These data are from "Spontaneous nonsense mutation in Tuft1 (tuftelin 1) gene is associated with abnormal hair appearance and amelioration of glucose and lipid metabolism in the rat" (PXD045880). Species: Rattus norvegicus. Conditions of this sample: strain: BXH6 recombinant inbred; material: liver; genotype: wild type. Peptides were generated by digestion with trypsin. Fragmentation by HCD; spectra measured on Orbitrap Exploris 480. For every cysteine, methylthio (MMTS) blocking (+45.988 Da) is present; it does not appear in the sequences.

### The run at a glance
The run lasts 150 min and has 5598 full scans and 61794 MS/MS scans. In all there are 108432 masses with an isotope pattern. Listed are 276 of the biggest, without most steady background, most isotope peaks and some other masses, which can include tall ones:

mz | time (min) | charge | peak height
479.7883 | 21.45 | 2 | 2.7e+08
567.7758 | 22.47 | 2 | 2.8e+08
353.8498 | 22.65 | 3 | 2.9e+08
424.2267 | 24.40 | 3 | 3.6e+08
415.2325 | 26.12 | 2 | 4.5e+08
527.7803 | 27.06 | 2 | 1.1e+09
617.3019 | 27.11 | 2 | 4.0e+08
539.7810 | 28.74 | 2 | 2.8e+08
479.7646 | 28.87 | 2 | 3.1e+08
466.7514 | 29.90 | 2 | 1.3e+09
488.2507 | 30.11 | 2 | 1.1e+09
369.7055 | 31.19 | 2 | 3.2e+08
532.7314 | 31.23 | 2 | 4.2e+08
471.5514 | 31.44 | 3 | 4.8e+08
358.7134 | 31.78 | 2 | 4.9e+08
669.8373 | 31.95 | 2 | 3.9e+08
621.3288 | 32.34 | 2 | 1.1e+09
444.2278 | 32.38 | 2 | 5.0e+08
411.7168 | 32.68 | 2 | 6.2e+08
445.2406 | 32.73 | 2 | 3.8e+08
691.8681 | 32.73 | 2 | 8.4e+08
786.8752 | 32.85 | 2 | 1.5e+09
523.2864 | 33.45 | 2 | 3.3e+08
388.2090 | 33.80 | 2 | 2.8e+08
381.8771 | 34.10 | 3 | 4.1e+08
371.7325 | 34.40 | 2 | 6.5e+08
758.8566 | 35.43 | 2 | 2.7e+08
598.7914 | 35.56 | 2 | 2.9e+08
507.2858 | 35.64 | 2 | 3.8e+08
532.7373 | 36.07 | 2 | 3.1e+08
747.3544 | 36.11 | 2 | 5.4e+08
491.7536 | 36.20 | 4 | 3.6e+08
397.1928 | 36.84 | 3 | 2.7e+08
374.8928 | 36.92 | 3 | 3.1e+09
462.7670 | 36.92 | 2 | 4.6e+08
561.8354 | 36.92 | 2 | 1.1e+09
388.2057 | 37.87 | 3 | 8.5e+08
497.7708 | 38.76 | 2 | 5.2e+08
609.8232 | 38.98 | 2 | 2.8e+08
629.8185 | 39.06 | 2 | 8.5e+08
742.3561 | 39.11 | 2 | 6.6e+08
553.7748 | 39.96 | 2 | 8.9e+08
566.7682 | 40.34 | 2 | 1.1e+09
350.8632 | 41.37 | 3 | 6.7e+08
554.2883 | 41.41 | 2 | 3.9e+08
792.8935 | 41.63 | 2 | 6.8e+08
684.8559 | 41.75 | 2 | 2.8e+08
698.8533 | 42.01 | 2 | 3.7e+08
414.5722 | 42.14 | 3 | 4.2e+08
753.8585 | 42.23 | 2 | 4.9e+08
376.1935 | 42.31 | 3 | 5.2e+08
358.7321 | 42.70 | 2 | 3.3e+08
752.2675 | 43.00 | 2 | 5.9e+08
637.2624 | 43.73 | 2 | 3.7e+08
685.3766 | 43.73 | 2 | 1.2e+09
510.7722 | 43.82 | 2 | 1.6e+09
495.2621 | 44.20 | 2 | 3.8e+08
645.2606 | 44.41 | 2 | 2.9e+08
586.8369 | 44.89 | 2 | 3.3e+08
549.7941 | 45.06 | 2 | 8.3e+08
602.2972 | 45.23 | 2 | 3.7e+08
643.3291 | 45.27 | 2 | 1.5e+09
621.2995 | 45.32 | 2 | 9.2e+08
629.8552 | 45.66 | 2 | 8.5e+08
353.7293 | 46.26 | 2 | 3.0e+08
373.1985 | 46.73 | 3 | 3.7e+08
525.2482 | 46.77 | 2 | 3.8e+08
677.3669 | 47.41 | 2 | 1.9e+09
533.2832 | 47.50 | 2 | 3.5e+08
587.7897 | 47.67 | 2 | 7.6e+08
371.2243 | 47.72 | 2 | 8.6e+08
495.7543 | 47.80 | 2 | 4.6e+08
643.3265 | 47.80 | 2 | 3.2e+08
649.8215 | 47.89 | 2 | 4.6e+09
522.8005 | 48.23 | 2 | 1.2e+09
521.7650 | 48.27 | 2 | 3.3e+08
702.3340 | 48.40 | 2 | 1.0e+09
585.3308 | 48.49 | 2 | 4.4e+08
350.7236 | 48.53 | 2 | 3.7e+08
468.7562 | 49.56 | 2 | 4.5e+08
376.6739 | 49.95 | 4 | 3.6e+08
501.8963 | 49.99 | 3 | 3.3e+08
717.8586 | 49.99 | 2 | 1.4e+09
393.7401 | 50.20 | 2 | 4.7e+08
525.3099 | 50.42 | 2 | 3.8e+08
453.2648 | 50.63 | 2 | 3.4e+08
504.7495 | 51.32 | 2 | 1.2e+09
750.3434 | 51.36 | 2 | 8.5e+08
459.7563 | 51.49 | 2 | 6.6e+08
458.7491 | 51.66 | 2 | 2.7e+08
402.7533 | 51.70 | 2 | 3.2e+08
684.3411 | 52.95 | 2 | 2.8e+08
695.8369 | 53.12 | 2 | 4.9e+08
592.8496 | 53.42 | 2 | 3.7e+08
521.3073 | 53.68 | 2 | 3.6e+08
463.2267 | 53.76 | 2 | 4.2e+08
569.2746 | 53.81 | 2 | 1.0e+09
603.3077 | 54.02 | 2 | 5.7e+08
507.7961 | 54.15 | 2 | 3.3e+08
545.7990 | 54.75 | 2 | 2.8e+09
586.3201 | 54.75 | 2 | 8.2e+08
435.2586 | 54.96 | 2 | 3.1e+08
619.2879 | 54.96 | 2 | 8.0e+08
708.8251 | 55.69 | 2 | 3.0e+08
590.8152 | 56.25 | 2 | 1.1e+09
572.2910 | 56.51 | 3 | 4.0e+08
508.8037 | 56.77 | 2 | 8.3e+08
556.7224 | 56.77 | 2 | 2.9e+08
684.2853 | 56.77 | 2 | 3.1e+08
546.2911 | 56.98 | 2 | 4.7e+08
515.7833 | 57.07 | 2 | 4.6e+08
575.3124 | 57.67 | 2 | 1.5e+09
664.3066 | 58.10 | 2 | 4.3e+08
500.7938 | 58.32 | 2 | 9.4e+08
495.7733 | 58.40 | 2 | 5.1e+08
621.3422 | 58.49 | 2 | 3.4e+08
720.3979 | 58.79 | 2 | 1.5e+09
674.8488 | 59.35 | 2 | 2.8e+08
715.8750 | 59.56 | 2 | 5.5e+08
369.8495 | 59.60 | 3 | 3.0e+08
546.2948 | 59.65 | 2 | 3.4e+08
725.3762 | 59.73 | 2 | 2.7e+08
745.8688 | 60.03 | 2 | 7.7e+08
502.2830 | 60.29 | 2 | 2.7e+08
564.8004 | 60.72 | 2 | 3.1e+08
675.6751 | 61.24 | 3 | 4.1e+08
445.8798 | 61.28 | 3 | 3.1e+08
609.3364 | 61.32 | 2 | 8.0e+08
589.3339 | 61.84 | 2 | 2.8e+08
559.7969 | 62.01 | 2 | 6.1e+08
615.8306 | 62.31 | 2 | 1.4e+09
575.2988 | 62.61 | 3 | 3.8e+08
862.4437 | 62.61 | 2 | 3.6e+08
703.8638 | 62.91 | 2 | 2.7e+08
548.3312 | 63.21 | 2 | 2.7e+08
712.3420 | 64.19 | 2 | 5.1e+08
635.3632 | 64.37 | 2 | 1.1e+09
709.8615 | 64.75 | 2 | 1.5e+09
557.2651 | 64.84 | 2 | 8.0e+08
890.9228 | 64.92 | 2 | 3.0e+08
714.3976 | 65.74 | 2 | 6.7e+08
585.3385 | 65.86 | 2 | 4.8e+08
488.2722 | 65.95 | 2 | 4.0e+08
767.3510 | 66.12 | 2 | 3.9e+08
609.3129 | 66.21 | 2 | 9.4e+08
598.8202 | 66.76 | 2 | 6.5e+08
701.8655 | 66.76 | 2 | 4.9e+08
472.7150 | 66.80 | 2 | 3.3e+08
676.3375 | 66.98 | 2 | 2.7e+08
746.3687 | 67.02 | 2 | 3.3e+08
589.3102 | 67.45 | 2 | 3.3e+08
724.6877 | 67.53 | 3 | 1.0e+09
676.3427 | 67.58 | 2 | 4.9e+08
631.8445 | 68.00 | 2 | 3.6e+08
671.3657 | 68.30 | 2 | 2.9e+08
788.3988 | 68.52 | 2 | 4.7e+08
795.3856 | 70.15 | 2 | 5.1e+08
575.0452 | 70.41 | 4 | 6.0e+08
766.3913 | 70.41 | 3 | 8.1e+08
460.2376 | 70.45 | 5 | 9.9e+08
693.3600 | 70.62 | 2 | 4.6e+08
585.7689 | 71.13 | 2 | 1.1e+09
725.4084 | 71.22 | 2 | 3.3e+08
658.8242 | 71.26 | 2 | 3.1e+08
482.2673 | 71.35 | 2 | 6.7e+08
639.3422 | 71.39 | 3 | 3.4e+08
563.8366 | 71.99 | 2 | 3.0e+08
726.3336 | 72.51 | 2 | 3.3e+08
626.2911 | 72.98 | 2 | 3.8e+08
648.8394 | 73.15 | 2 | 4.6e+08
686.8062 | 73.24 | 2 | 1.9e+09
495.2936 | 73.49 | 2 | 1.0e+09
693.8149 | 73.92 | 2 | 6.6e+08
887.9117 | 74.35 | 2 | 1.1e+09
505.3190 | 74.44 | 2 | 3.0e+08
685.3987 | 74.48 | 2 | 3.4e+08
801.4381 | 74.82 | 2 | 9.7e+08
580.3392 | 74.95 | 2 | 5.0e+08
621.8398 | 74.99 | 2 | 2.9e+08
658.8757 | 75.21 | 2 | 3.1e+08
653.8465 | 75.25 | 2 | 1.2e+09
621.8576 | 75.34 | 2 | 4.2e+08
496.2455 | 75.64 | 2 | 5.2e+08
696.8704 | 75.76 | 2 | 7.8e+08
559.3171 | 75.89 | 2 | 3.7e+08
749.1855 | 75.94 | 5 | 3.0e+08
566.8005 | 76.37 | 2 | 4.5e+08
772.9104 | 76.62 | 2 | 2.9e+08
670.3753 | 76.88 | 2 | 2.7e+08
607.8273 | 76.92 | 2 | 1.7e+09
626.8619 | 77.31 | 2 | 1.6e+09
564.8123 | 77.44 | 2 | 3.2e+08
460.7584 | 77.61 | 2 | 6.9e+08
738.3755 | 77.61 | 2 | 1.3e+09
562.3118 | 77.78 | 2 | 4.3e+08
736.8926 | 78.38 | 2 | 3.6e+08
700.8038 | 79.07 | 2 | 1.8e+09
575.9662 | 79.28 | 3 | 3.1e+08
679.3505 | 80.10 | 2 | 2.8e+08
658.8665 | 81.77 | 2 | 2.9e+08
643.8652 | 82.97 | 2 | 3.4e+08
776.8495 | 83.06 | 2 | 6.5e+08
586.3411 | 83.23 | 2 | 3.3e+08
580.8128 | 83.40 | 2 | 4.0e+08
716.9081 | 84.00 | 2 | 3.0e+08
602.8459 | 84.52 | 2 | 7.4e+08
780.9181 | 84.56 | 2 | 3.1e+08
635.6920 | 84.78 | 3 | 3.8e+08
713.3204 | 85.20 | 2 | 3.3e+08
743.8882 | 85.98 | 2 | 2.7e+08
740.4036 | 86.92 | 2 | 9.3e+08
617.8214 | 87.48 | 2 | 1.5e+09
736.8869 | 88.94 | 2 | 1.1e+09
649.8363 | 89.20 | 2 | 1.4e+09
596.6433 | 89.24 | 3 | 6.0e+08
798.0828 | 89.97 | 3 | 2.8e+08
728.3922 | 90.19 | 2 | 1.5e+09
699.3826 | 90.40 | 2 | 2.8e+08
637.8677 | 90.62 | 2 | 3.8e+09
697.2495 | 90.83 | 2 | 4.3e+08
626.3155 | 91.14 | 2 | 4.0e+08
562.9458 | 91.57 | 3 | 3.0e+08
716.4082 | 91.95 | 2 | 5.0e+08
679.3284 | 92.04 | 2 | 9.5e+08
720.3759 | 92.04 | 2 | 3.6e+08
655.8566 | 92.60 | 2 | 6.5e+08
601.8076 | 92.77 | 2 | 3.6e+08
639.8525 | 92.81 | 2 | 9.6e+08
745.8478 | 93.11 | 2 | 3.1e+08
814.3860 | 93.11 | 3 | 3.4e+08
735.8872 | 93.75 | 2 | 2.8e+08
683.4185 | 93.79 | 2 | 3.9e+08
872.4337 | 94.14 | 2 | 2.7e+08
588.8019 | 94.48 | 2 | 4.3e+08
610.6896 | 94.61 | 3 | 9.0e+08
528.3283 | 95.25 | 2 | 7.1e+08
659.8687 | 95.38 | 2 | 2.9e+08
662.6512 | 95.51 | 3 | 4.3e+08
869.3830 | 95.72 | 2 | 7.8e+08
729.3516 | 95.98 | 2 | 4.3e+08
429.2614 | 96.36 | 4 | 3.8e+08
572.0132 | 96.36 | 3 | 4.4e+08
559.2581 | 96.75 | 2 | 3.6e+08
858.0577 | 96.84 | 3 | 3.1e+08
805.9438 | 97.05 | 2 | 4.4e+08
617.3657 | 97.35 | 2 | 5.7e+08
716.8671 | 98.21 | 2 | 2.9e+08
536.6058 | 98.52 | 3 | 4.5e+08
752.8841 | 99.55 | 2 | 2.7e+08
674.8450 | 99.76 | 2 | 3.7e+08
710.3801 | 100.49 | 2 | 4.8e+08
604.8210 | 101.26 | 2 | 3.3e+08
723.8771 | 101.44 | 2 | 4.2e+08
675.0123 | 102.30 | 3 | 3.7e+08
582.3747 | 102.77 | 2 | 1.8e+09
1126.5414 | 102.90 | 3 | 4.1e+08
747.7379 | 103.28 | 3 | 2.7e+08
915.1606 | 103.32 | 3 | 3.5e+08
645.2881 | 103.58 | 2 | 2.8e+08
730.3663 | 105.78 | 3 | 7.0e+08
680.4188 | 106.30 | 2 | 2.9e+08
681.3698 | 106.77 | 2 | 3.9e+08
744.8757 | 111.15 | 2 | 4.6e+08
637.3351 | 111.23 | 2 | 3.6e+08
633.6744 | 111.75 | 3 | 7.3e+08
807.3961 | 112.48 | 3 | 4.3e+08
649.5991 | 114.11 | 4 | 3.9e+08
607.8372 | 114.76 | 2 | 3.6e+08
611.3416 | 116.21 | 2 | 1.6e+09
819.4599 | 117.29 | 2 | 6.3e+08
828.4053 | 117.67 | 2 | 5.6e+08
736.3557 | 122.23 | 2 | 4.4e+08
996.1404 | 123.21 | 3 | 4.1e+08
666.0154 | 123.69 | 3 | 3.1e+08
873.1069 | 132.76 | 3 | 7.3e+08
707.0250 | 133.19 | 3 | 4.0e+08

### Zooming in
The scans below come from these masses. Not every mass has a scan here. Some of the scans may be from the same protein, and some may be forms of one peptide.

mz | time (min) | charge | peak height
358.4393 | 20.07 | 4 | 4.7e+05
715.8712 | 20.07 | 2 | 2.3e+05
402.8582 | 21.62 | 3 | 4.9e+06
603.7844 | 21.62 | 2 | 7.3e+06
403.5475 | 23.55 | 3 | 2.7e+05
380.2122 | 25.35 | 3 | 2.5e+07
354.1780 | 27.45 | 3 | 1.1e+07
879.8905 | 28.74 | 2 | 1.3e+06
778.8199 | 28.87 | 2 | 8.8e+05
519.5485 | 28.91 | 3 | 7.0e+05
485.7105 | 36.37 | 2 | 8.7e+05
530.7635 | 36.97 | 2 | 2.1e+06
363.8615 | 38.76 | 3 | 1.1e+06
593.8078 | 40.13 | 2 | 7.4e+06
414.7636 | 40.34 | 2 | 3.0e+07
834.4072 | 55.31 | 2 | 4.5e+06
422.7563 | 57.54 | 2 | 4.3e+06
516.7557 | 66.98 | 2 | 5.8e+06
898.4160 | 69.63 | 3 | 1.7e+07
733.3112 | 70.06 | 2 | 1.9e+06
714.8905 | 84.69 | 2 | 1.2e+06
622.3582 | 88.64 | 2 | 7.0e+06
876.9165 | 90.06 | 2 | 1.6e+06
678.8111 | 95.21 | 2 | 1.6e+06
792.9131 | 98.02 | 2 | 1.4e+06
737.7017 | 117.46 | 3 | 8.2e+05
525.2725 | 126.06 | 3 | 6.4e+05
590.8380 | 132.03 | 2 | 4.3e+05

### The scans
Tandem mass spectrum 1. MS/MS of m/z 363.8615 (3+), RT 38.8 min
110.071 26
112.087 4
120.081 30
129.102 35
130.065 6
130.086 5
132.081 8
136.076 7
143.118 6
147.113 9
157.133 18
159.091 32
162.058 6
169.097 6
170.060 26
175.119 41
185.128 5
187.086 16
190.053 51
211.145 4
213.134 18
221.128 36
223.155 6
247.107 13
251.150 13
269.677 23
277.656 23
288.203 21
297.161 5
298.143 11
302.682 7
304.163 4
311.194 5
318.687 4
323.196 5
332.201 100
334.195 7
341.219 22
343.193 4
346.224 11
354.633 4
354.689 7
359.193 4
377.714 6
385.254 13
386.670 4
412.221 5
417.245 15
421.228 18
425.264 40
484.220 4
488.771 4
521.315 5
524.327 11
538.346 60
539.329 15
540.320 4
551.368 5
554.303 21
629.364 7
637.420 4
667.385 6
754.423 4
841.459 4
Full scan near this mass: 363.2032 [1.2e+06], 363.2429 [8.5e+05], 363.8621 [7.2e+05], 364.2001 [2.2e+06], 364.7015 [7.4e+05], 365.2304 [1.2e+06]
Ions assigned:
175.119: y1 +R
304.163: y2 +E
417.245: y3 +I
554.303: y4 +H
277.656: y4++
667.385: y5 +L
334.195: y5++
754.423: y6 +S
377.714: y6++
841.459: y7 +S
421.228: y7++
412.221: y7-H2O++
221.128: a2
110.071: H immonium
112.087: R-NH3 immonium
120.081: F immonium
Rank 1: TFSSLHIER (99%)
Protein: Dolichyl-phosphate beta-glucosyltransferase (Alg5, A6JVD5)

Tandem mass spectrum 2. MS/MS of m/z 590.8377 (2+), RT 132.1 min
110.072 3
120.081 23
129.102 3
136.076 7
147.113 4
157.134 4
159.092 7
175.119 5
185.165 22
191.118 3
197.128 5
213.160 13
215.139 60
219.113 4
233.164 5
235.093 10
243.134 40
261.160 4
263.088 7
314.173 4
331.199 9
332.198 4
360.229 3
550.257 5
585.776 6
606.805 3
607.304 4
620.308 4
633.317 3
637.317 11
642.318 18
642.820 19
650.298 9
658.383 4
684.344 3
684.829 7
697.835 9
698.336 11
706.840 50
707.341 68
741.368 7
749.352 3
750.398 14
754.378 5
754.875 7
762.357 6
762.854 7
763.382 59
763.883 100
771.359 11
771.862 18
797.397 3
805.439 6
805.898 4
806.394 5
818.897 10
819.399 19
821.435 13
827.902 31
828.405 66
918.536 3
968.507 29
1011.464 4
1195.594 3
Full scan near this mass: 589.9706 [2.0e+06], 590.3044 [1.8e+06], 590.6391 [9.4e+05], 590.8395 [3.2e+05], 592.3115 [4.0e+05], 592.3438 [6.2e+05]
Ions assigned:
175.119: y1 +R
637.317: y5
750.398: y6 +L
821.435: y7 +A
968.507: y8 +F
213.160: b2 +VL
360.229: b3 +F
185.165: a2
120.081: F immonium
Rank 1: VLFALCSLLR (99%)
Protein: Nucleotide exchange factor SIL1 (Sil1, Q6P6S4)

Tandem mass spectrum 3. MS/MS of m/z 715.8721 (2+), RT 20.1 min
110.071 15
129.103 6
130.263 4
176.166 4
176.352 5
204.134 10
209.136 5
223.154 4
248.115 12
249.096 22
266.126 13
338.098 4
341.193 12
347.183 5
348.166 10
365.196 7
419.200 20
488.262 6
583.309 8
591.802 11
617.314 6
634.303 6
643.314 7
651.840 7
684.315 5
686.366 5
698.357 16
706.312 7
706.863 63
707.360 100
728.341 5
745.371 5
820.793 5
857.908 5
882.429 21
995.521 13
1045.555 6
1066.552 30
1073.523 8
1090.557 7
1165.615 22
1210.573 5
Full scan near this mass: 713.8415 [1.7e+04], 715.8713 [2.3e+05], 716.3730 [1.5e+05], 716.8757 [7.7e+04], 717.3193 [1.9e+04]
Ions assigned:
204.134: y2 +GK
341.193: y3 +H
488.262: y4 +F
617.314: y5 +E
745.371: y6 +Q
882.429: y7 +H
995.521: y8 +L
1066.552: y9 +A
1165.615: y10 +V
583.309: y10++
651.840: y11++ +H
266.126: b2 +QH
365.196: b3 +V
686.366: b6 +ALH
1090.557: b9 +QEF
129.103: y1-H2O
728.341: y6-NH3
643.314: y11-NH3++
248.115: b2-H2O
249.096: b2-NH3
347.183: b3-H2O
348.166: b3-NH3
419.200: b4-NH3
1073.523: b9-NH3
1210.573: b10-NH3
634.303: b11-NH3++
706.863: parent-H2O++
707.360: parent-NH3++
110.071: H immonium
Rank 1: QHVALHQEFHGK (99%)
Protein: Protein FMC1 homolog (Fmc1, Q4G012)

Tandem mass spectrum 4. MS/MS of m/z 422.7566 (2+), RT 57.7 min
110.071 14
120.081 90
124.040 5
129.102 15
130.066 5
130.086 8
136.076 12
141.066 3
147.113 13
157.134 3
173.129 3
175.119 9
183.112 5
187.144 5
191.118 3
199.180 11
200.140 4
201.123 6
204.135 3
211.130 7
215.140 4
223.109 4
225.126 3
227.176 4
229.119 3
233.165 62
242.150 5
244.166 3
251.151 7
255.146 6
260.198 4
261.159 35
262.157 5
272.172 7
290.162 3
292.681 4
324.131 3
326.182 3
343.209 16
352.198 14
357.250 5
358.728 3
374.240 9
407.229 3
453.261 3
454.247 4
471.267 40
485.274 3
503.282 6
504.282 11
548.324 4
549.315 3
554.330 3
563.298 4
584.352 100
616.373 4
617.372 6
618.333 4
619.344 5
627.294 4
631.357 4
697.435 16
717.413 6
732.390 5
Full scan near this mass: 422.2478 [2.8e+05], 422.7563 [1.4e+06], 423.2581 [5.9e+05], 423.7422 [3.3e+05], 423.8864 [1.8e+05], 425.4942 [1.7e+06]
Ions assigned:
175.119: y1 +R
272.172: y2 +P
343.209: y3 +A
471.267: y4 +Q
584.352: y5 +L
292.681: y5++
697.435: y6 +L
261.159: b2 +FL
374.240: b3 +L
255.146: y2-NH3
326.182: y3-NH3
485.274: b4-NH3
233.165: a2
199.180: int. LL-CO
227.176: int. LL
242.150: int. LQ
120.081: F immonium
Rank 1: FLLQAPR (99%)
Protein: Complement C8 gamma chain (C8g, A0A8I5ZP72)

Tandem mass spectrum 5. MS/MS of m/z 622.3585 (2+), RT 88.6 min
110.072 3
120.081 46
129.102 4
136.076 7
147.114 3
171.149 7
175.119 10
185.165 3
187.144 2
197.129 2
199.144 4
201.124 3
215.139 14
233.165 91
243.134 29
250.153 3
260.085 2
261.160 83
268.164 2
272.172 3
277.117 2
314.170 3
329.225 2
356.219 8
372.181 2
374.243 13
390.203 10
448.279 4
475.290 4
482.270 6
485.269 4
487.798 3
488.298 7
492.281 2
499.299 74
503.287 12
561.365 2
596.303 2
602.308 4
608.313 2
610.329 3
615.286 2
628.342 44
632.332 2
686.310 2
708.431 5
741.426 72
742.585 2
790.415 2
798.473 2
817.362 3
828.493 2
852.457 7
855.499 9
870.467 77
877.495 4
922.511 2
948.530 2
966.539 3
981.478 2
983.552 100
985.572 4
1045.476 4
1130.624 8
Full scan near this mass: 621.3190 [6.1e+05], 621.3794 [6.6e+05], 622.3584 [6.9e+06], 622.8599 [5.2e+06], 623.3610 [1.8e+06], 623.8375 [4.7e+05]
Ions assigned:
175.119: y1 +R
499.299: y4 +PQV
628.342: y5 +E
741.426: y6 +L
870.467: y7 +E
983.552: y8 +L
492.281: y8++
1130.624: y9 +F
261.160: b2 +LF
374.243: b3 +L
503.287: b4 +E
482.270: y4-NH3
610.329: y5-H2O
852.457: y7-H2O
233.165: a2
475.290: a4
215.139: int. LE-CO
243.134: int. LE
356.219: int. LEL
390.203: int. FLE
120.081: F immonium
Rank 1: LFLELEPQVR (98%)
Protein: COP9 signalosome complex subunit 1 (Gps1, P97834)

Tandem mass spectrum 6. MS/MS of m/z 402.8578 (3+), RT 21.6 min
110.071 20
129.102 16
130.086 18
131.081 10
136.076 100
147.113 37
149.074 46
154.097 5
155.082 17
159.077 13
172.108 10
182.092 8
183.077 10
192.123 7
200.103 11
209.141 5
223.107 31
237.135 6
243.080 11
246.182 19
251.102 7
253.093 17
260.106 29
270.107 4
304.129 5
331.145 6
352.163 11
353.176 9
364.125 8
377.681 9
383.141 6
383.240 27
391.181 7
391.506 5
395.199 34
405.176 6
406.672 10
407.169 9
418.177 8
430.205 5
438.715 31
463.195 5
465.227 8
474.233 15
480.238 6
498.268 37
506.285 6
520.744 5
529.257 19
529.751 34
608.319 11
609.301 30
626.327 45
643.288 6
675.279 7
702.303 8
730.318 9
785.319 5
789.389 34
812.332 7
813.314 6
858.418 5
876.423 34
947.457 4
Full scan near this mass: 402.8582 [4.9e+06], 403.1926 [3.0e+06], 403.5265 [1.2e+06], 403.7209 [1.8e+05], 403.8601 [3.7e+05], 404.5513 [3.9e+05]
Ions assigned:
147.113: y1 +K
246.182: y2 +V
383.240: y3 +H
192.123: y3++
498.268: y4 +D
626.327: y5 +Q
789.389: y6 +Y
395.199: y6++
876.423: y7 +S
438.715: y7++
947.457: y8 +A
474.233: y8++
260.106: b2 +MQ
331.145: b3 +A
418.177: b4 +S
129.102: y1-H2O
130.086: y1-NH3
608.319: y5-H2O
609.301: y5-NH3
858.418: y7-H2O
430.205: y7-NH3++
465.227: y8-H2O++
529.257: y9-H2O++
529.751: y9-NH3++
243.080: b2-NH3
131.081: int. AS-CO
159.077: int. AS
172.108: int. QA-CO
200.103: int. QA
209.141: int. HV-CO
223.107: int. SY-CO
237.135: int. HV
251.102: int. SY
253.093: int. DH
352.163: int. DHV
110.071: H immonium
136.076: Y immonium
Rank 1: MQASYQDHVK (99%)
Protein: Ribosome-binding protein 1 (Rrbp1, F1M853)

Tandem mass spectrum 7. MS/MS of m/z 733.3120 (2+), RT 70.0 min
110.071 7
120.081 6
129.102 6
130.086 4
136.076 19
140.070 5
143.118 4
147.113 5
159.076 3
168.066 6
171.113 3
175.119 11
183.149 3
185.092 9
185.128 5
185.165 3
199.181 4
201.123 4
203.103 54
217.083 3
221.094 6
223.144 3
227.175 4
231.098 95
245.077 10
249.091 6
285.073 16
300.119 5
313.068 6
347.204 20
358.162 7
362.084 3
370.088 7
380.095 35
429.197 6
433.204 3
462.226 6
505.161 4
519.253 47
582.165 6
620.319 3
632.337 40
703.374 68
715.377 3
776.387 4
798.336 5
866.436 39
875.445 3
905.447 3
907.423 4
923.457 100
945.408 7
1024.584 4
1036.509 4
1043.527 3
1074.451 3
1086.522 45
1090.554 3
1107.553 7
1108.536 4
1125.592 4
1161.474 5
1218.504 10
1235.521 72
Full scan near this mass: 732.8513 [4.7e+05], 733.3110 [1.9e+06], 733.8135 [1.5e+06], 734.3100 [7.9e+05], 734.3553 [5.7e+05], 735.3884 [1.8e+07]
Ions assigned:
175.119: y1 +R
347.204: y3 +AT
462.226: y4 +D
519.253: y5 +G
632.337: y6 +L
703.374: y7 +A
866.436: y8 +Y
923.457: y9 +G
1086.522: y10 +Y
1235.521: y11 +C
231.098: b2 +TE
380.095: b3 +C
905.447: y9-H2O
1218.504: y11-NH3
362.084: b3-H2O
582.165: b5-H2O
203.103: a2
143.118: int. LG-CO
171.113: int. LG
185.128: int. AL
221.094: int. YG
285.073: int. CY-CO
313.068: int. CY
370.088: int. CYG
136.076: Y immonium
Rank 1: TECYGYALGDATR (99%)
Protein: Serine/threonine-protein phosphatase 5 (Ppp5c, P53042)

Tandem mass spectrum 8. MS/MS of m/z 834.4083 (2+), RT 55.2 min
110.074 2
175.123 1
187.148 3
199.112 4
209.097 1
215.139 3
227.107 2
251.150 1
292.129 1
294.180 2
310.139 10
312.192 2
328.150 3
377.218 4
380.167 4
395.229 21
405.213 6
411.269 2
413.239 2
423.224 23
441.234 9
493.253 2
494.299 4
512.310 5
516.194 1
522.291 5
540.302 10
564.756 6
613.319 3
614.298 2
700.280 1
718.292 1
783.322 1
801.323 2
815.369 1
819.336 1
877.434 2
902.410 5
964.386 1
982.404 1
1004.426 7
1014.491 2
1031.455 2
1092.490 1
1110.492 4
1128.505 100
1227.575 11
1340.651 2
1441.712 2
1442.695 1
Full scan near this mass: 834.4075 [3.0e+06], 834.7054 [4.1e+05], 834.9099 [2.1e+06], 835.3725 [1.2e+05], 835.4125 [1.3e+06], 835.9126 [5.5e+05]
Ions assigned:
613.319: y5
902.410: y8 +SSD
1031.455: y9 +E
1128.505: y10 +P
564.756: y10++
1227.575: y11 +V
1340.651: y12 +L
1441.712: y13 +T
328.150: b3 +EPT
441.234: b4 +L
540.302: b5 +V
1110.492: y10-H2O
310.139: b3-H2O
423.224: b4-H2O
522.291: b5-H2O
413.239: a4
512.310: a5
215.139: int. TL
294.180: int. PTL-H2O
312.192: int. PTL
516.194: int. PESSD
Rank 1: EPTLVPESSDTTTYK (99%)
Protein: NADH:ubiquinone oxidoreductase subunit V3 (Ndufv3, G3V644)

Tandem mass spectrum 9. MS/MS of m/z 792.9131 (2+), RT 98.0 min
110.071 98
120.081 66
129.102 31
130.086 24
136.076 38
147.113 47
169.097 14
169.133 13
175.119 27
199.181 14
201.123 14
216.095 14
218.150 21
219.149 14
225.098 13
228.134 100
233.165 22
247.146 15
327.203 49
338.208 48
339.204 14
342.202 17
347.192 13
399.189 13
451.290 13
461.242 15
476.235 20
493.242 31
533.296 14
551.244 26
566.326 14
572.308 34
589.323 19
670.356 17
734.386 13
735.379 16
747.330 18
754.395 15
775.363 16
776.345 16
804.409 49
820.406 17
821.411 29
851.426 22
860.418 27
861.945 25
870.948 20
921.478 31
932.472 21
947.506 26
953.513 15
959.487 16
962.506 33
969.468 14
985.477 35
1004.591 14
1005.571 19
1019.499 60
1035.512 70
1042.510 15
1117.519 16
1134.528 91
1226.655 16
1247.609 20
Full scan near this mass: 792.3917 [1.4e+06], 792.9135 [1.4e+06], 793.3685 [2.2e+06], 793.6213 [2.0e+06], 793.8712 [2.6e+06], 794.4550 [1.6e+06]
Ions assigned:
147.113: y1 +K
218.150: y2 +A
347.192: y3 +E
476.235: y4 +E
589.323: y5 +L
804.409: y7 +SQ
932.472: y8 +Q
1019.499: y9 +S
1134.528: y10 +D
1247.609: y11 +L
338.208: b3 +(pyro)-QLL
451.290: b4 +L
129.102: y1-H2O
130.086: y1-NH3
201.123: y2-NH3
342.202: int. LLD
Rank 1: (pyro)-QLLLDSQSQLEEAK (99%)
Protein: Ribosome-binding protein 1 (Rrbp1, F1M853)

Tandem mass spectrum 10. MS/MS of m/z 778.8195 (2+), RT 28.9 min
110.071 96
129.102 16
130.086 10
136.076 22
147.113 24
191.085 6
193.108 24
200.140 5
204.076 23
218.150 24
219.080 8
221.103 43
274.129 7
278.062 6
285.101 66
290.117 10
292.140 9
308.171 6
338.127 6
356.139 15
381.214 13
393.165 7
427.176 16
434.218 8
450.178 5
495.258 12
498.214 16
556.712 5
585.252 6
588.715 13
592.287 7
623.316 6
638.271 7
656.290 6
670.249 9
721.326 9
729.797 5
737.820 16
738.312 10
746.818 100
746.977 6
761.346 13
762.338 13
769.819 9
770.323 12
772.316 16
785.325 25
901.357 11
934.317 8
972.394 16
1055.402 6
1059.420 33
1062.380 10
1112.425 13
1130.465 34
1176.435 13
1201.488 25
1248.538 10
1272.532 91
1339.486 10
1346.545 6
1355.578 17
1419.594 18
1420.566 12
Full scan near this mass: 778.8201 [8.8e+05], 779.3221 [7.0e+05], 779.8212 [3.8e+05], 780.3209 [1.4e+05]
Ions assigned:
147.113: y1 +K
218.150: y2 +A
381.214: y3 +Y
495.258: y4 +N
623.316: y5 +Q
772.316: y6 +C
901.357: y7 +E
972.394: y8 +A
1059.420: y9 +S
1130.465: y10 +A
1201.488: y11 +A
1272.532: y12 +A
285.101: b2 +HM(ox)
356.139: b3 +A
427.176: b4 +A
498.214: b5 +A
585.252: b6 +S
656.290: b7 +A
785.325: b8 +E
393.165: b8++
934.317: b9 +C
1062.380: b10 +Q
1176.435: b11 +N
588.715: b11++
1339.486: b12 +Y
670.249: b12++
129.102: y1-H2O
130.086: y1-NH3
200.140: y2-H2O
1355.578: y13-CH4SO
221.103: b2-CH4SO
292.140: b3-CH4SO
338.127: b3-H2O
434.218: b5-CH4SO
592.287: b7-CH4SO
638.271: b7-H2O
721.326: b8-CH4SO
1112.425: b11-CH4SO
746.818: parent-CH4SO++
769.819: parent-H2O++
191.085: int. M(ox)A-CO
219.080: int. M(ox)A
278.062: int. CQ
290.117: int. M(ox)AA
110.071: H immonium
136.076: Y immonium
770.323: parent-H2O++ 13C
Rank 1: HM(ox)AAASAECQNYAK (99%)
Protein: Ribosome-binding protein 1 (Rrbp1, F1M853)

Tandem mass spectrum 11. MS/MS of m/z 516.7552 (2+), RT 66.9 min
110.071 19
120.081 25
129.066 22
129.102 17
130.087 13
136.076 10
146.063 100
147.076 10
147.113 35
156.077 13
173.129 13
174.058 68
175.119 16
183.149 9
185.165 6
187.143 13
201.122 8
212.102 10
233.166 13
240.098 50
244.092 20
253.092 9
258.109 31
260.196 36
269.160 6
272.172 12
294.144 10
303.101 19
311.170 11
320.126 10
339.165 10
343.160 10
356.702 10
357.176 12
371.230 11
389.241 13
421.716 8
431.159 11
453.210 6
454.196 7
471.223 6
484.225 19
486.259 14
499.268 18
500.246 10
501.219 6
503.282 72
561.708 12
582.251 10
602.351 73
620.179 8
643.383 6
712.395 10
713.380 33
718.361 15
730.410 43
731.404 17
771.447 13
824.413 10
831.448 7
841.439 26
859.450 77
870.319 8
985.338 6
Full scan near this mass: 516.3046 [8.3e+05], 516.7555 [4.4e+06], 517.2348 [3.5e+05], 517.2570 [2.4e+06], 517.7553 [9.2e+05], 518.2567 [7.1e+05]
Ions assigned:
147.113: y1 +K
260.196: y2 +L
389.241: y3 +E
503.282: y4 +N
602.351: y5 +V
730.410: y6 +Q
859.450: y7 +E
174.058: b1 +(ac)-M
303.101: b2 +E
431.159: b3 +Q
129.102: y1-H2O
130.087: y1-NH3
371.230: y3-H2O
486.259: y4-NH3
712.395: y6-H2O
713.380: y6-NH3
356.702: y6-H2O++
841.439: y7-H2O
421.716: y7-NH3++
146.063: a1
240.098: int. EQ-H2O
244.092: int. NE
258.109: int. EQ
339.165: int. EQV-H2O
343.160: int. VNE
357.176: int. EQV
471.223: int. EQVN
Rank 1: (ac)-MEQVNELK (99%)
Protein: Stress-induced-phosphoprotein 1 (Stip1, O35814)

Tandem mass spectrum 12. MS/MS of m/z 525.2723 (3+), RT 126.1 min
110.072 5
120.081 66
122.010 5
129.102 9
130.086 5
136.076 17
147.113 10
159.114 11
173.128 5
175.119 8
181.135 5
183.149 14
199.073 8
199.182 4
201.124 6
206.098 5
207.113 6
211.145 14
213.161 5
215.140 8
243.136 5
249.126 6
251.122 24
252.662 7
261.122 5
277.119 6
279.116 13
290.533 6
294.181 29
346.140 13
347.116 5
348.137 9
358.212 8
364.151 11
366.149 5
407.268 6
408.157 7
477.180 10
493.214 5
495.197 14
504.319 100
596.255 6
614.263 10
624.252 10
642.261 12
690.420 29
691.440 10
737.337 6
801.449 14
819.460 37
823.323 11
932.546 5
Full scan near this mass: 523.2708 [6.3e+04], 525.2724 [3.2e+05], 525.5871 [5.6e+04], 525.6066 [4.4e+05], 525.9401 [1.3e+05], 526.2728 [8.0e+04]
Ions assigned:
147.113: y1 +K
294.181: y2 +F
407.268: y3 +L
504.319: y4 +P
252.662: y4++
690.420: y6 +SV
819.460: y7 +E
932.546: y8 +I
279.116: b2 +MF
408.157: b3 +E
495.197: b4 +S
642.261: b5 +F
129.102: y1-H2O
130.086: y1-NH3
801.449: y7-H2O
477.180: b4-H2O
624.252: b5-H2O
737.337: b6-H2O
251.122: a2
614.263: a5
183.149: int. PL-CO
211.145: int. PL
215.140: int. IE-CO
243.136: int. IE
249.126: int. FE-CO
277.119: int. FE
346.140: int. FES-H2O
358.212: int. PLF
364.151: int. FES
120.081: F immonium
Rank 1: MFESFIESVPLFK (99%)
Protein: cAMP-dependent protein kinase type II-alpha regulatory subunit (Prkar2a, P12368)

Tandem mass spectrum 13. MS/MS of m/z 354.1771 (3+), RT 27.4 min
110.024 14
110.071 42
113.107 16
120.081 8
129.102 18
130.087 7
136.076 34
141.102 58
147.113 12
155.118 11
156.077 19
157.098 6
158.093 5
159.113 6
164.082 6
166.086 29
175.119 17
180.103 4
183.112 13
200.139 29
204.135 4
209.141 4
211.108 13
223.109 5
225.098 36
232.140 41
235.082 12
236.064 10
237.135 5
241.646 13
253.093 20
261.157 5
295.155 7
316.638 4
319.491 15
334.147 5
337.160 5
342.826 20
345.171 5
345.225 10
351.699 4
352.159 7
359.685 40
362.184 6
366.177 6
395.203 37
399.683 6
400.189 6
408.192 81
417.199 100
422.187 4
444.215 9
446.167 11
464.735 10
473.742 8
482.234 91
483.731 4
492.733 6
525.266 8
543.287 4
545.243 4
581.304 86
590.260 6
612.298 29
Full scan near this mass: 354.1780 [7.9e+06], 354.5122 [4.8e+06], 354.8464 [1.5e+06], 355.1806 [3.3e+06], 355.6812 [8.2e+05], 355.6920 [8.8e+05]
Ions assigned:
147.113: y1 +K
359.685: y6++
417.199: y7++ +D
473.742: y8++ +L
129.102: y1-H2O
130.087: y1-NH3
408.192: y7-H2O++
464.735: y8-H2O++
211.108: b2-NH3
200.139: a2
Rank 1: NLDEEVVDK (90%)
Protein: Sulfotransferase 1C2A (Sult1c2a, Q9WUW9) (or a close relative)

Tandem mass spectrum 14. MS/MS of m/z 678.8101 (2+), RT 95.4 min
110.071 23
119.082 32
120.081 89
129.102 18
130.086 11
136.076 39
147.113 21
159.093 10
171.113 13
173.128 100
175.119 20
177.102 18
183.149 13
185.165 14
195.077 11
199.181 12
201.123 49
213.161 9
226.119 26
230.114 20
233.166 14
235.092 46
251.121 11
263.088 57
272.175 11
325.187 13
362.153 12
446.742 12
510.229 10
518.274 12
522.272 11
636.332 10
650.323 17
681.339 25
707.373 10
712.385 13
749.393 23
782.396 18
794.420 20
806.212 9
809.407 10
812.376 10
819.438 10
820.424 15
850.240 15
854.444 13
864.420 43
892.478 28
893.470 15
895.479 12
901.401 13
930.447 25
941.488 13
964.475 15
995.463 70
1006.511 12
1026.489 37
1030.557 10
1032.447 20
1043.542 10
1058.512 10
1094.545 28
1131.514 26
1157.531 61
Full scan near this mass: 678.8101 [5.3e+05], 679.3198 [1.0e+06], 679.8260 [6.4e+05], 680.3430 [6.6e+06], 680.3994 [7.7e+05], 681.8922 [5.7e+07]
Ions assigned:
175.119: y1 +R
522.272: y4 +AFE
650.323: y5 +Q
749.393: y6 +V
864.420: y7 +D
995.463: y8 +M
263.088: b2 +CL
362.153: b3 +V
235.092: a2
120.081: F immonium
Rank 1: CLVMDVQAFER (99%)
Protein: cAMP-dependent protein kinase type II-alpha regulatory subunit (Prkar2a, P12368)

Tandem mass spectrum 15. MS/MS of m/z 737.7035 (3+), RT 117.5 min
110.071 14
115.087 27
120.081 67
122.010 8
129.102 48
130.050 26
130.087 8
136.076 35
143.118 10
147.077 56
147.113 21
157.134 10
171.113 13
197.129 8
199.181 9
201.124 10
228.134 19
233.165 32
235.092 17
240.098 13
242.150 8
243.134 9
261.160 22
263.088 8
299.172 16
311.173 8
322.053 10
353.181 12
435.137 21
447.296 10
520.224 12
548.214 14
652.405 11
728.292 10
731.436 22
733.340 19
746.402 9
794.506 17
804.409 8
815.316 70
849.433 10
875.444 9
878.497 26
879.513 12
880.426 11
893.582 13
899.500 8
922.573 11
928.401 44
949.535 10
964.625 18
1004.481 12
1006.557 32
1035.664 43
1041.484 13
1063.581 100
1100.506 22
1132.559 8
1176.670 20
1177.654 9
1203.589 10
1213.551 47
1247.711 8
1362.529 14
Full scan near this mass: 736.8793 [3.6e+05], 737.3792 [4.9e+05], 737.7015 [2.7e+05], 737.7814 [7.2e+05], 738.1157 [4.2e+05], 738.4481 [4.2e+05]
Ions assigned:
147.113: y1 +K
746.402: y8
875.444: y9 +E
1004.481: y10 +E
1203.589: y12 +AQ
240.098: b2 +(pyro)-QQ
353.181: b3 +L
129.102: y1-H2O
130.087: y1-NH3
201.124: y2-NH3
Rank 1: (pyro)-QQLEEALNVAQEEEGSLAAAK (90%)
Protein: Cingulin (Cgn, A0ABK0LBY8)

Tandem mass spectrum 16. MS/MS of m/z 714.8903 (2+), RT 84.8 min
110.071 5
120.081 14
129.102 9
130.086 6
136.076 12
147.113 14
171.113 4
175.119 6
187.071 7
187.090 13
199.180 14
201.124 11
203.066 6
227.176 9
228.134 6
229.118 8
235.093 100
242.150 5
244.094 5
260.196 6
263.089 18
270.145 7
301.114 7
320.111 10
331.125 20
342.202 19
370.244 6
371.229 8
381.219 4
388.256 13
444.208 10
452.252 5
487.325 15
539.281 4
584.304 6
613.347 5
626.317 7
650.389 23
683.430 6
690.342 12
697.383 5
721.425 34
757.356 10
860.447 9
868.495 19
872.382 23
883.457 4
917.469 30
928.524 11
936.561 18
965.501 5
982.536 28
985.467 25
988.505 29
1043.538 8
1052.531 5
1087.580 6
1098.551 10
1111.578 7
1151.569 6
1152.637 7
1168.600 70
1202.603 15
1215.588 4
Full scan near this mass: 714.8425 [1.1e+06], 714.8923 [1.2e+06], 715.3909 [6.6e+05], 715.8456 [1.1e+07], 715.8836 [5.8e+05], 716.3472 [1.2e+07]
Ions assigned:
175.119: y1 +R
690.342: y6
860.447: y8 +GL
917.469: y9 +G
988.505: y10 +A
1087.580: y11 +V
1202.603: y12 +D
227.176: b2 +LL
342.202: b3 +D
721.425: b8-H2O
199.180: a2
228.134: int. VAG
Rank 1: LLDVAGGLGTDELR (99%)
Protein: LAS1-like, ribosome biogenesis factor (Las1l, A0A096MJM8)
Further peaks fit a co-eluting peptide: CIGENFAYVQIK, charge 2, m/z 715.85; its peaks: y1 147.113, y2 260.196, b2 263.089, b3 320.111, y3 388.256, y4 487.325, y5 650.389, y7 868.495, y8 982.536, y9 1111.578, y10 1168.600

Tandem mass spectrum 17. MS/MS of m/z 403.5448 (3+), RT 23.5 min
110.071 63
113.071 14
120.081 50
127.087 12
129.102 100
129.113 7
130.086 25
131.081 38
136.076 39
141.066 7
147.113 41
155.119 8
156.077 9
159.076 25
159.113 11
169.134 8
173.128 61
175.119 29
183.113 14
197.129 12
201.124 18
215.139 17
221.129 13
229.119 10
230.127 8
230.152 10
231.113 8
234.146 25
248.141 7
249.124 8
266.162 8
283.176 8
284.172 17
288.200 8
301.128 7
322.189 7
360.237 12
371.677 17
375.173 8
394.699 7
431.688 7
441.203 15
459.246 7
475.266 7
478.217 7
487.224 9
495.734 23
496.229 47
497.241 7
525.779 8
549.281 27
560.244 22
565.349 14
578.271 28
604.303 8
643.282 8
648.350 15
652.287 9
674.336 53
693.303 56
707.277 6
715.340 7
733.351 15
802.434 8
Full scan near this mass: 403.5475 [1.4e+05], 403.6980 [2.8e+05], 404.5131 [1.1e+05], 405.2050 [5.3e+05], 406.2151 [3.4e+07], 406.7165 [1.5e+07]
Ions assigned:
147.113: y1 +K
234.146: y2 +S
478.217: y4 +ED
674.336: y6 +PV
802.434: y7 +K
525.779: y9++ +FT
159.076: b2 +GT
129.102: y1-H2O
130.086: y1-NH3
141.066: b2-H2O
131.081: a2
441.203: int. PVED
120.081: F immonium
Rank 1: GTFTKPVEDSK (99%)
Protein: NADH:ubiquinone oxidoreductase subunit V3 (Ndufv3, G3V644)

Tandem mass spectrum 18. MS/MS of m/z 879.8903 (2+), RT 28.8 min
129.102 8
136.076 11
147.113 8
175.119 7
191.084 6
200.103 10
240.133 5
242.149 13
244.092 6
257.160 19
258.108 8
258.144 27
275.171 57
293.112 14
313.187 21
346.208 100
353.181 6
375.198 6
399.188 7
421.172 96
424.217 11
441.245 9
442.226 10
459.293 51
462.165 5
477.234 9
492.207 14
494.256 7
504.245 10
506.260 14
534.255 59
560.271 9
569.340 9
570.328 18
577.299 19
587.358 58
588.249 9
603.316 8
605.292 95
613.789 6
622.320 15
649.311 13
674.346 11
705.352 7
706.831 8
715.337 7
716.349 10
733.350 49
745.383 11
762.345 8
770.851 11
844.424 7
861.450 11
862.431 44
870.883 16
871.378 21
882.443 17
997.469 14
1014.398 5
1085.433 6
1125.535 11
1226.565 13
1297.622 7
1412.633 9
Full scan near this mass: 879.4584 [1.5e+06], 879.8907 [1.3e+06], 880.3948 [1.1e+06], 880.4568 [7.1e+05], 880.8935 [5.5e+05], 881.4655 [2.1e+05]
Ions assigned:
175.119: y1 +R
375.198: y3 +AE
504.245: y4 +E
603.316: y5 +V
674.346: y6 +A
745.383: y7 +A
882.443: y8 +H
997.469: y9 +D
1125.535: y10 +Q
1226.565: y11 +T
613.789: y11++
1297.622: y12 +A
649.311: y12++
1412.633: y13 +D
706.831: y13++
770.851: y14++ +Q
462.165: b4
1014.398: b9
1085.433: b10 +A
762.345: y14-NH3++
191.084: a2
870.883: parent-H2O++
871.378: parent-NH3++
Rank 1: SMQDATQDHAAVEAER (99%)
Protein: Cingulin (Cgn, A0ABK0LBY8)

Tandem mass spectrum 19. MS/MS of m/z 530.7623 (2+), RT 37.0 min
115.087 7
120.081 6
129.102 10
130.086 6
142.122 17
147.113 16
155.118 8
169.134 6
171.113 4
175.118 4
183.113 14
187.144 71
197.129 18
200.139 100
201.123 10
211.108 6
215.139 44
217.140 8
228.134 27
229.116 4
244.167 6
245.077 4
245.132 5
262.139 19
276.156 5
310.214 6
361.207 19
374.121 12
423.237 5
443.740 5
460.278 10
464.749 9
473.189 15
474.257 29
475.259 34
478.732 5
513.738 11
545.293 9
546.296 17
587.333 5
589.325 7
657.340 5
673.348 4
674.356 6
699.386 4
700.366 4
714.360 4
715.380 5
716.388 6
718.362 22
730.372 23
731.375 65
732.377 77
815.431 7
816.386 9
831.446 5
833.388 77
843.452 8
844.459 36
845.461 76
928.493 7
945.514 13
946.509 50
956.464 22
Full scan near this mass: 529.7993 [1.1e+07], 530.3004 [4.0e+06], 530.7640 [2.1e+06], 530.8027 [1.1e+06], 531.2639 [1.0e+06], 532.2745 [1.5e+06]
Ions assigned:
147.113: y1 +K
262.139: y2 +D
361.207: y3 +V
460.278: y4 +V
589.325: y5 +E
718.362: y6 +E
833.388: y7 +D
228.134: b2 +NL
129.102: y1-H2O
130.086: y1-NH3
211.108: b2-NH3
200.139: a2
374.121: int. DEE
473.189: int. DEEV
Rank 1: NLDEEVVDK (99%)
Protein: Sulfotransferase 1C2A (Sult1c2a, Q9WUW9) (or a close relative)

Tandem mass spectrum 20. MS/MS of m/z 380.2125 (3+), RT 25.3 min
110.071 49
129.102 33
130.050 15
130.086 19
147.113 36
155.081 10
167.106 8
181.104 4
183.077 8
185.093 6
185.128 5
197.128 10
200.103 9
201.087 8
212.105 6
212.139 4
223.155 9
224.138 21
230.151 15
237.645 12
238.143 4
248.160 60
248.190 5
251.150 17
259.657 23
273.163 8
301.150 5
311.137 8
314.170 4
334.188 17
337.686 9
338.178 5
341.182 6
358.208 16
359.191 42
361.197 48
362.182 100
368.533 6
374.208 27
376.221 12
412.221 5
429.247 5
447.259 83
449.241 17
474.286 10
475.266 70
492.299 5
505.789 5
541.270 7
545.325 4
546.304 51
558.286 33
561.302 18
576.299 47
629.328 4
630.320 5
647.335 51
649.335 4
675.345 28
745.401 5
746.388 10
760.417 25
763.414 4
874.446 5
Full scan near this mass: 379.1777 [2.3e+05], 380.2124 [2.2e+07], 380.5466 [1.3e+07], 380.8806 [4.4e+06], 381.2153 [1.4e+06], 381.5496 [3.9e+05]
Ions assigned:
147.113: y1 +K
248.160: y2 +T
376.221: y3 +Q
447.259: y4 +A
576.299: y5 +E
647.335: y6 +A
760.417: y7 +L
449.241: y8++ +H
505.789: y9++ +L
492.299: b4
763.414: b7 +AEA
129.102: y1-H2O
130.086: y1-NH3
230.151: y2-H2O
358.208: y3-H2O
359.191: y3-NH3
429.247: y4-H2O
558.286: y5-H2O
629.328: y6-H2O
630.320: y6-NH3
224.138: b2-H2O
361.197: b3-H2O
362.182: b3-NH3
181.104: b3-H2O++
474.286: b4-H2O
475.266: b4-NH3
237.645: b4-H2O++
545.325: b5-H2O
546.304: b5-NH3
273.163: b5-H2O++
675.345: b6-NH3
337.686: b6-H2O++
338.178: b6-NH3++
745.401: b7-H2O
746.388: b7-NH3
874.446: b8-NH3
374.208: parent-H2O+++
183.077: int. AE-H2O
185.128: int. LA
200.103: int. AQ
201.087: int. AE
223.155: int. LH-CO
251.150: int. LH
301.150: int. AQT
314.170: int. LAE
110.071: H immonium
Rank 1: QLHLAEAQTK (99%)
Protein: Ribosome-binding protein 1 (Rrbp1, F1M853)

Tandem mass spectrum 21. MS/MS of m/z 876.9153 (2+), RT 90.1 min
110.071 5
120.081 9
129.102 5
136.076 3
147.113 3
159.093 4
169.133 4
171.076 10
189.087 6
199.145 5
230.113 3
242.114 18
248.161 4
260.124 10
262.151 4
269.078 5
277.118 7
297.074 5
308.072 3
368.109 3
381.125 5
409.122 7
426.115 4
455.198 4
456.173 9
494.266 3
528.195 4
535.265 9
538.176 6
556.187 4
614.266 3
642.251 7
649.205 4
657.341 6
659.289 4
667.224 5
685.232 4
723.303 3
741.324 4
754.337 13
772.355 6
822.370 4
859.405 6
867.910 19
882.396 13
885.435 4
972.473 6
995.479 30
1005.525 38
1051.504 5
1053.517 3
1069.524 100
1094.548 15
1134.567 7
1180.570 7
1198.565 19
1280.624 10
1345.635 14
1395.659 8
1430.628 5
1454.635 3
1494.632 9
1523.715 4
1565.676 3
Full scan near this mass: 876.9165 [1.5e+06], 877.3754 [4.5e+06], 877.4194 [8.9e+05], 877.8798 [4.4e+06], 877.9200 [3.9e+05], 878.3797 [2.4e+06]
Ions assigned:
262.151: y2 +SR
754.337: y6
882.396: y7 +Q
995.479: y8 +L
1094.548: y9 +V
1280.624: y10 +W
1395.659: y11 +D
1523.715: y12 +Q
230.113: b2 +QT
456.173: b4-NH3
642.251: b5-NH3
741.324: b6-NH3
867.910: parent-H2O++
120.081: F immonium
159.093: W immonium
Rank 1: QTQDWVLQSFEESR (99%)
Protein: Cingulin (Cgn, A0ABK0LBY8)

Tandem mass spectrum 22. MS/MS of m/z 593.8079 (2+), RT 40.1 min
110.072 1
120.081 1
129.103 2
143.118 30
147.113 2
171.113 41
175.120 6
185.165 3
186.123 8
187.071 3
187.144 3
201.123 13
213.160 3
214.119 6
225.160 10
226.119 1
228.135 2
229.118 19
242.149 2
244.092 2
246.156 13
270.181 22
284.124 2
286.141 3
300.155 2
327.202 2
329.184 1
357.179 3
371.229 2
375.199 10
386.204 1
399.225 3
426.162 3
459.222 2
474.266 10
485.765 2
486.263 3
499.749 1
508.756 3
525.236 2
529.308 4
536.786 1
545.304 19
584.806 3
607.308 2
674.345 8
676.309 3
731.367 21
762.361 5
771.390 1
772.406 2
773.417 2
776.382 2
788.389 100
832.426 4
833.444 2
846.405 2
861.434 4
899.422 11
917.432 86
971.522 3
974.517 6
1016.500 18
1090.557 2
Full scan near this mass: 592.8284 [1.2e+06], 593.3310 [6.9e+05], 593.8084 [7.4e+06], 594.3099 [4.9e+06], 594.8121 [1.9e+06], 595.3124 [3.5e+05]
Ions assigned:
175.120: y1 +R
246.156: y2 +A
375.199: y3 +E
474.266: y4 +V
545.304: y5 +A
674.345: y6 +E
731.367: y7 +G
788.389: y8 +G
917.432: y9 +E
459.222: y9++
1016.500: y10 +V
508.756: y10++
171.113: b2 +GL
270.181: b3 +V
399.225: b4 +E
357.179: y7-H2O++
899.422: y9-H2O
499.749: y10-H2O++
143.118: a2
371.229: a4
584.806: parent-H2O++
185.165: int. LV-CO
187.071: int. EG
201.123: int. VE-CO
213.160: int. LV
229.118: int. VE
244.092: int. EGG
286.141: int. VEG
300.155: int. EAV
Rank 1: GLVEGGEAVEAR (99%)
Protein: Cingulin (Cgn, A0ABK0LBY8)

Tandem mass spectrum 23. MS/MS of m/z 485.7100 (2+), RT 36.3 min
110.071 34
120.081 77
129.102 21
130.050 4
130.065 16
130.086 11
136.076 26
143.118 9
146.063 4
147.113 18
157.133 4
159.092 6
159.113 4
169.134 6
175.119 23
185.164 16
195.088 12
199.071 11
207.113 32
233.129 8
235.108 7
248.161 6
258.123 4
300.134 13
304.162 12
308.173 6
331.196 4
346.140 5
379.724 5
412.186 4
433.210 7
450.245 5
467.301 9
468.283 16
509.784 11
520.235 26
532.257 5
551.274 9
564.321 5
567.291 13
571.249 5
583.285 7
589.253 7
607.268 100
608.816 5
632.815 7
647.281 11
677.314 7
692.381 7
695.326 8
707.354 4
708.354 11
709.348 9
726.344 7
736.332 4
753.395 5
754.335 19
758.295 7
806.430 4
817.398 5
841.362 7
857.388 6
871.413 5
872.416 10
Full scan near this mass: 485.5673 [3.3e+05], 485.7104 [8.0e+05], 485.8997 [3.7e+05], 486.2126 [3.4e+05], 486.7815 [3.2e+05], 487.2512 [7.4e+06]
Ions assigned:
175.119: y1 +R
304.162: y2 +E
433.210: y3 +E
520.235: y4 +S
607.268: y5 +S
754.335: y6 +F
841.362: y7 +S
130.050: b1 +(ac)-S
589.253: y5-H2O
736.332: y6-H2O
412.186: y7-H2O++
199.071: b2-H2O
346.140: b3-H2O
120.081: F immonium
Rank 1: (ac)-SSFSSEER (99%)
Protein: inorganic diphosphatase (Ppa1, Q499R7)

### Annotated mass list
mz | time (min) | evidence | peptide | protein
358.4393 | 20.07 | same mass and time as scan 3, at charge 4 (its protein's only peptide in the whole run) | QHVALHQEFHGK | Fmc1 (rests on one peptide)
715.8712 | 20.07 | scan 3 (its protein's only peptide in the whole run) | QHVALHQEFHGK | Fmc1 (rests on one peptide)
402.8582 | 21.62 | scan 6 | MQASYQDHVK | Rrbp1
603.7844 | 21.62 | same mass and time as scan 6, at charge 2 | MQASYQDHVK | Rrbp1
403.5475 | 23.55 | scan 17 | GTFTKPVEDSK | Ndufv3
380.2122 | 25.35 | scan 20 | QLHLAEAQTK | Rrbp1
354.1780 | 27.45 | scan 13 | NLDEEVVDK | Sult1c2a (or a close relative)
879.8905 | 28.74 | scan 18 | SMQDATQDHAAVEAER | Cgn
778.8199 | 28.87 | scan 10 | HM(ox)AAASAECQNYAK | Rrbp1
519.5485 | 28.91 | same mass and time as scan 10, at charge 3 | HM(ox)AAASAECQNYAK | Rrbp1
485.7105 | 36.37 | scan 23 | (ac)-SSFSSEER | Ppa1
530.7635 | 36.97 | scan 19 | NLDEEVVDK | Sult1c2a (or a close relative)
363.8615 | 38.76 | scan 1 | TFSSLHIER | Alg5
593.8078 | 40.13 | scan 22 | GLVEGGEAVEAR | Cgn
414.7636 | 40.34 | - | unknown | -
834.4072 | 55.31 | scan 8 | EPTLVPESSDTTTYK | Ndufv3
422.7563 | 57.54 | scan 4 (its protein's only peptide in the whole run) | FLLQAPR | C8g (rests on one peptide)
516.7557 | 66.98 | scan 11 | (ac)-MEQVNELK | Stip1
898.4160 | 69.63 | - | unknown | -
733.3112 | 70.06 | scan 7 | TECYGYALGDATR | Ppp5c
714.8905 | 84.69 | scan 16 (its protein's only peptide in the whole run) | LLDVAGGLGTDELR | Las1l (rests on one peptide)
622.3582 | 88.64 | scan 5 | LFLELEPQVR | Gps1
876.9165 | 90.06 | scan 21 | QTQDWVLQSFEESR | Cgn
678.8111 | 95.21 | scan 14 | CLVMDVQAFER | Prkar2a
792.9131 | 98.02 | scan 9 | (pyro)-QLLLDSQSQLEEAK | Rrbp1
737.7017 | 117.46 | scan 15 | (pyro)-QQLEEALNVAQEEEGSLAAAK | Cgn
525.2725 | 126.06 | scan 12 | MFESFIESVPLFK | Prkar2a
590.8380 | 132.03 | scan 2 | VLFALCSLLR | Sil1

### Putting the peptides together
- Scans 6, 9, 10 and 20: 4 peptides of Ribosome-binding protein 1 (Rrbp1, F1M853). These scans cover residues 812-821, 1102-1111, 1255-1268 and 1275-1288 of its 1453 residues.
- Scans 8 and 17: 2 peptides of NADH:ubiquinone oxidoreductase subunit V3 (Ndufv3, G3V644). These scans cover residues 221-231 and 408-422 of its 458 residues.
- Scans 12 and 14: 2 peptides of cAMP-dependent protein kinase type II-alpha regulatory subunit (Prkar2a, P12368). These scans cover residues 248-260 and 356-366 of its 401 residues.
- Scans 15, 18, 21 and 22: 4 peptides of Cingulin (Cgn, A0ABK0LBY8). These scans cover residues 262-275, 542-557, 761-772 and 785-805 of its 1213 residues.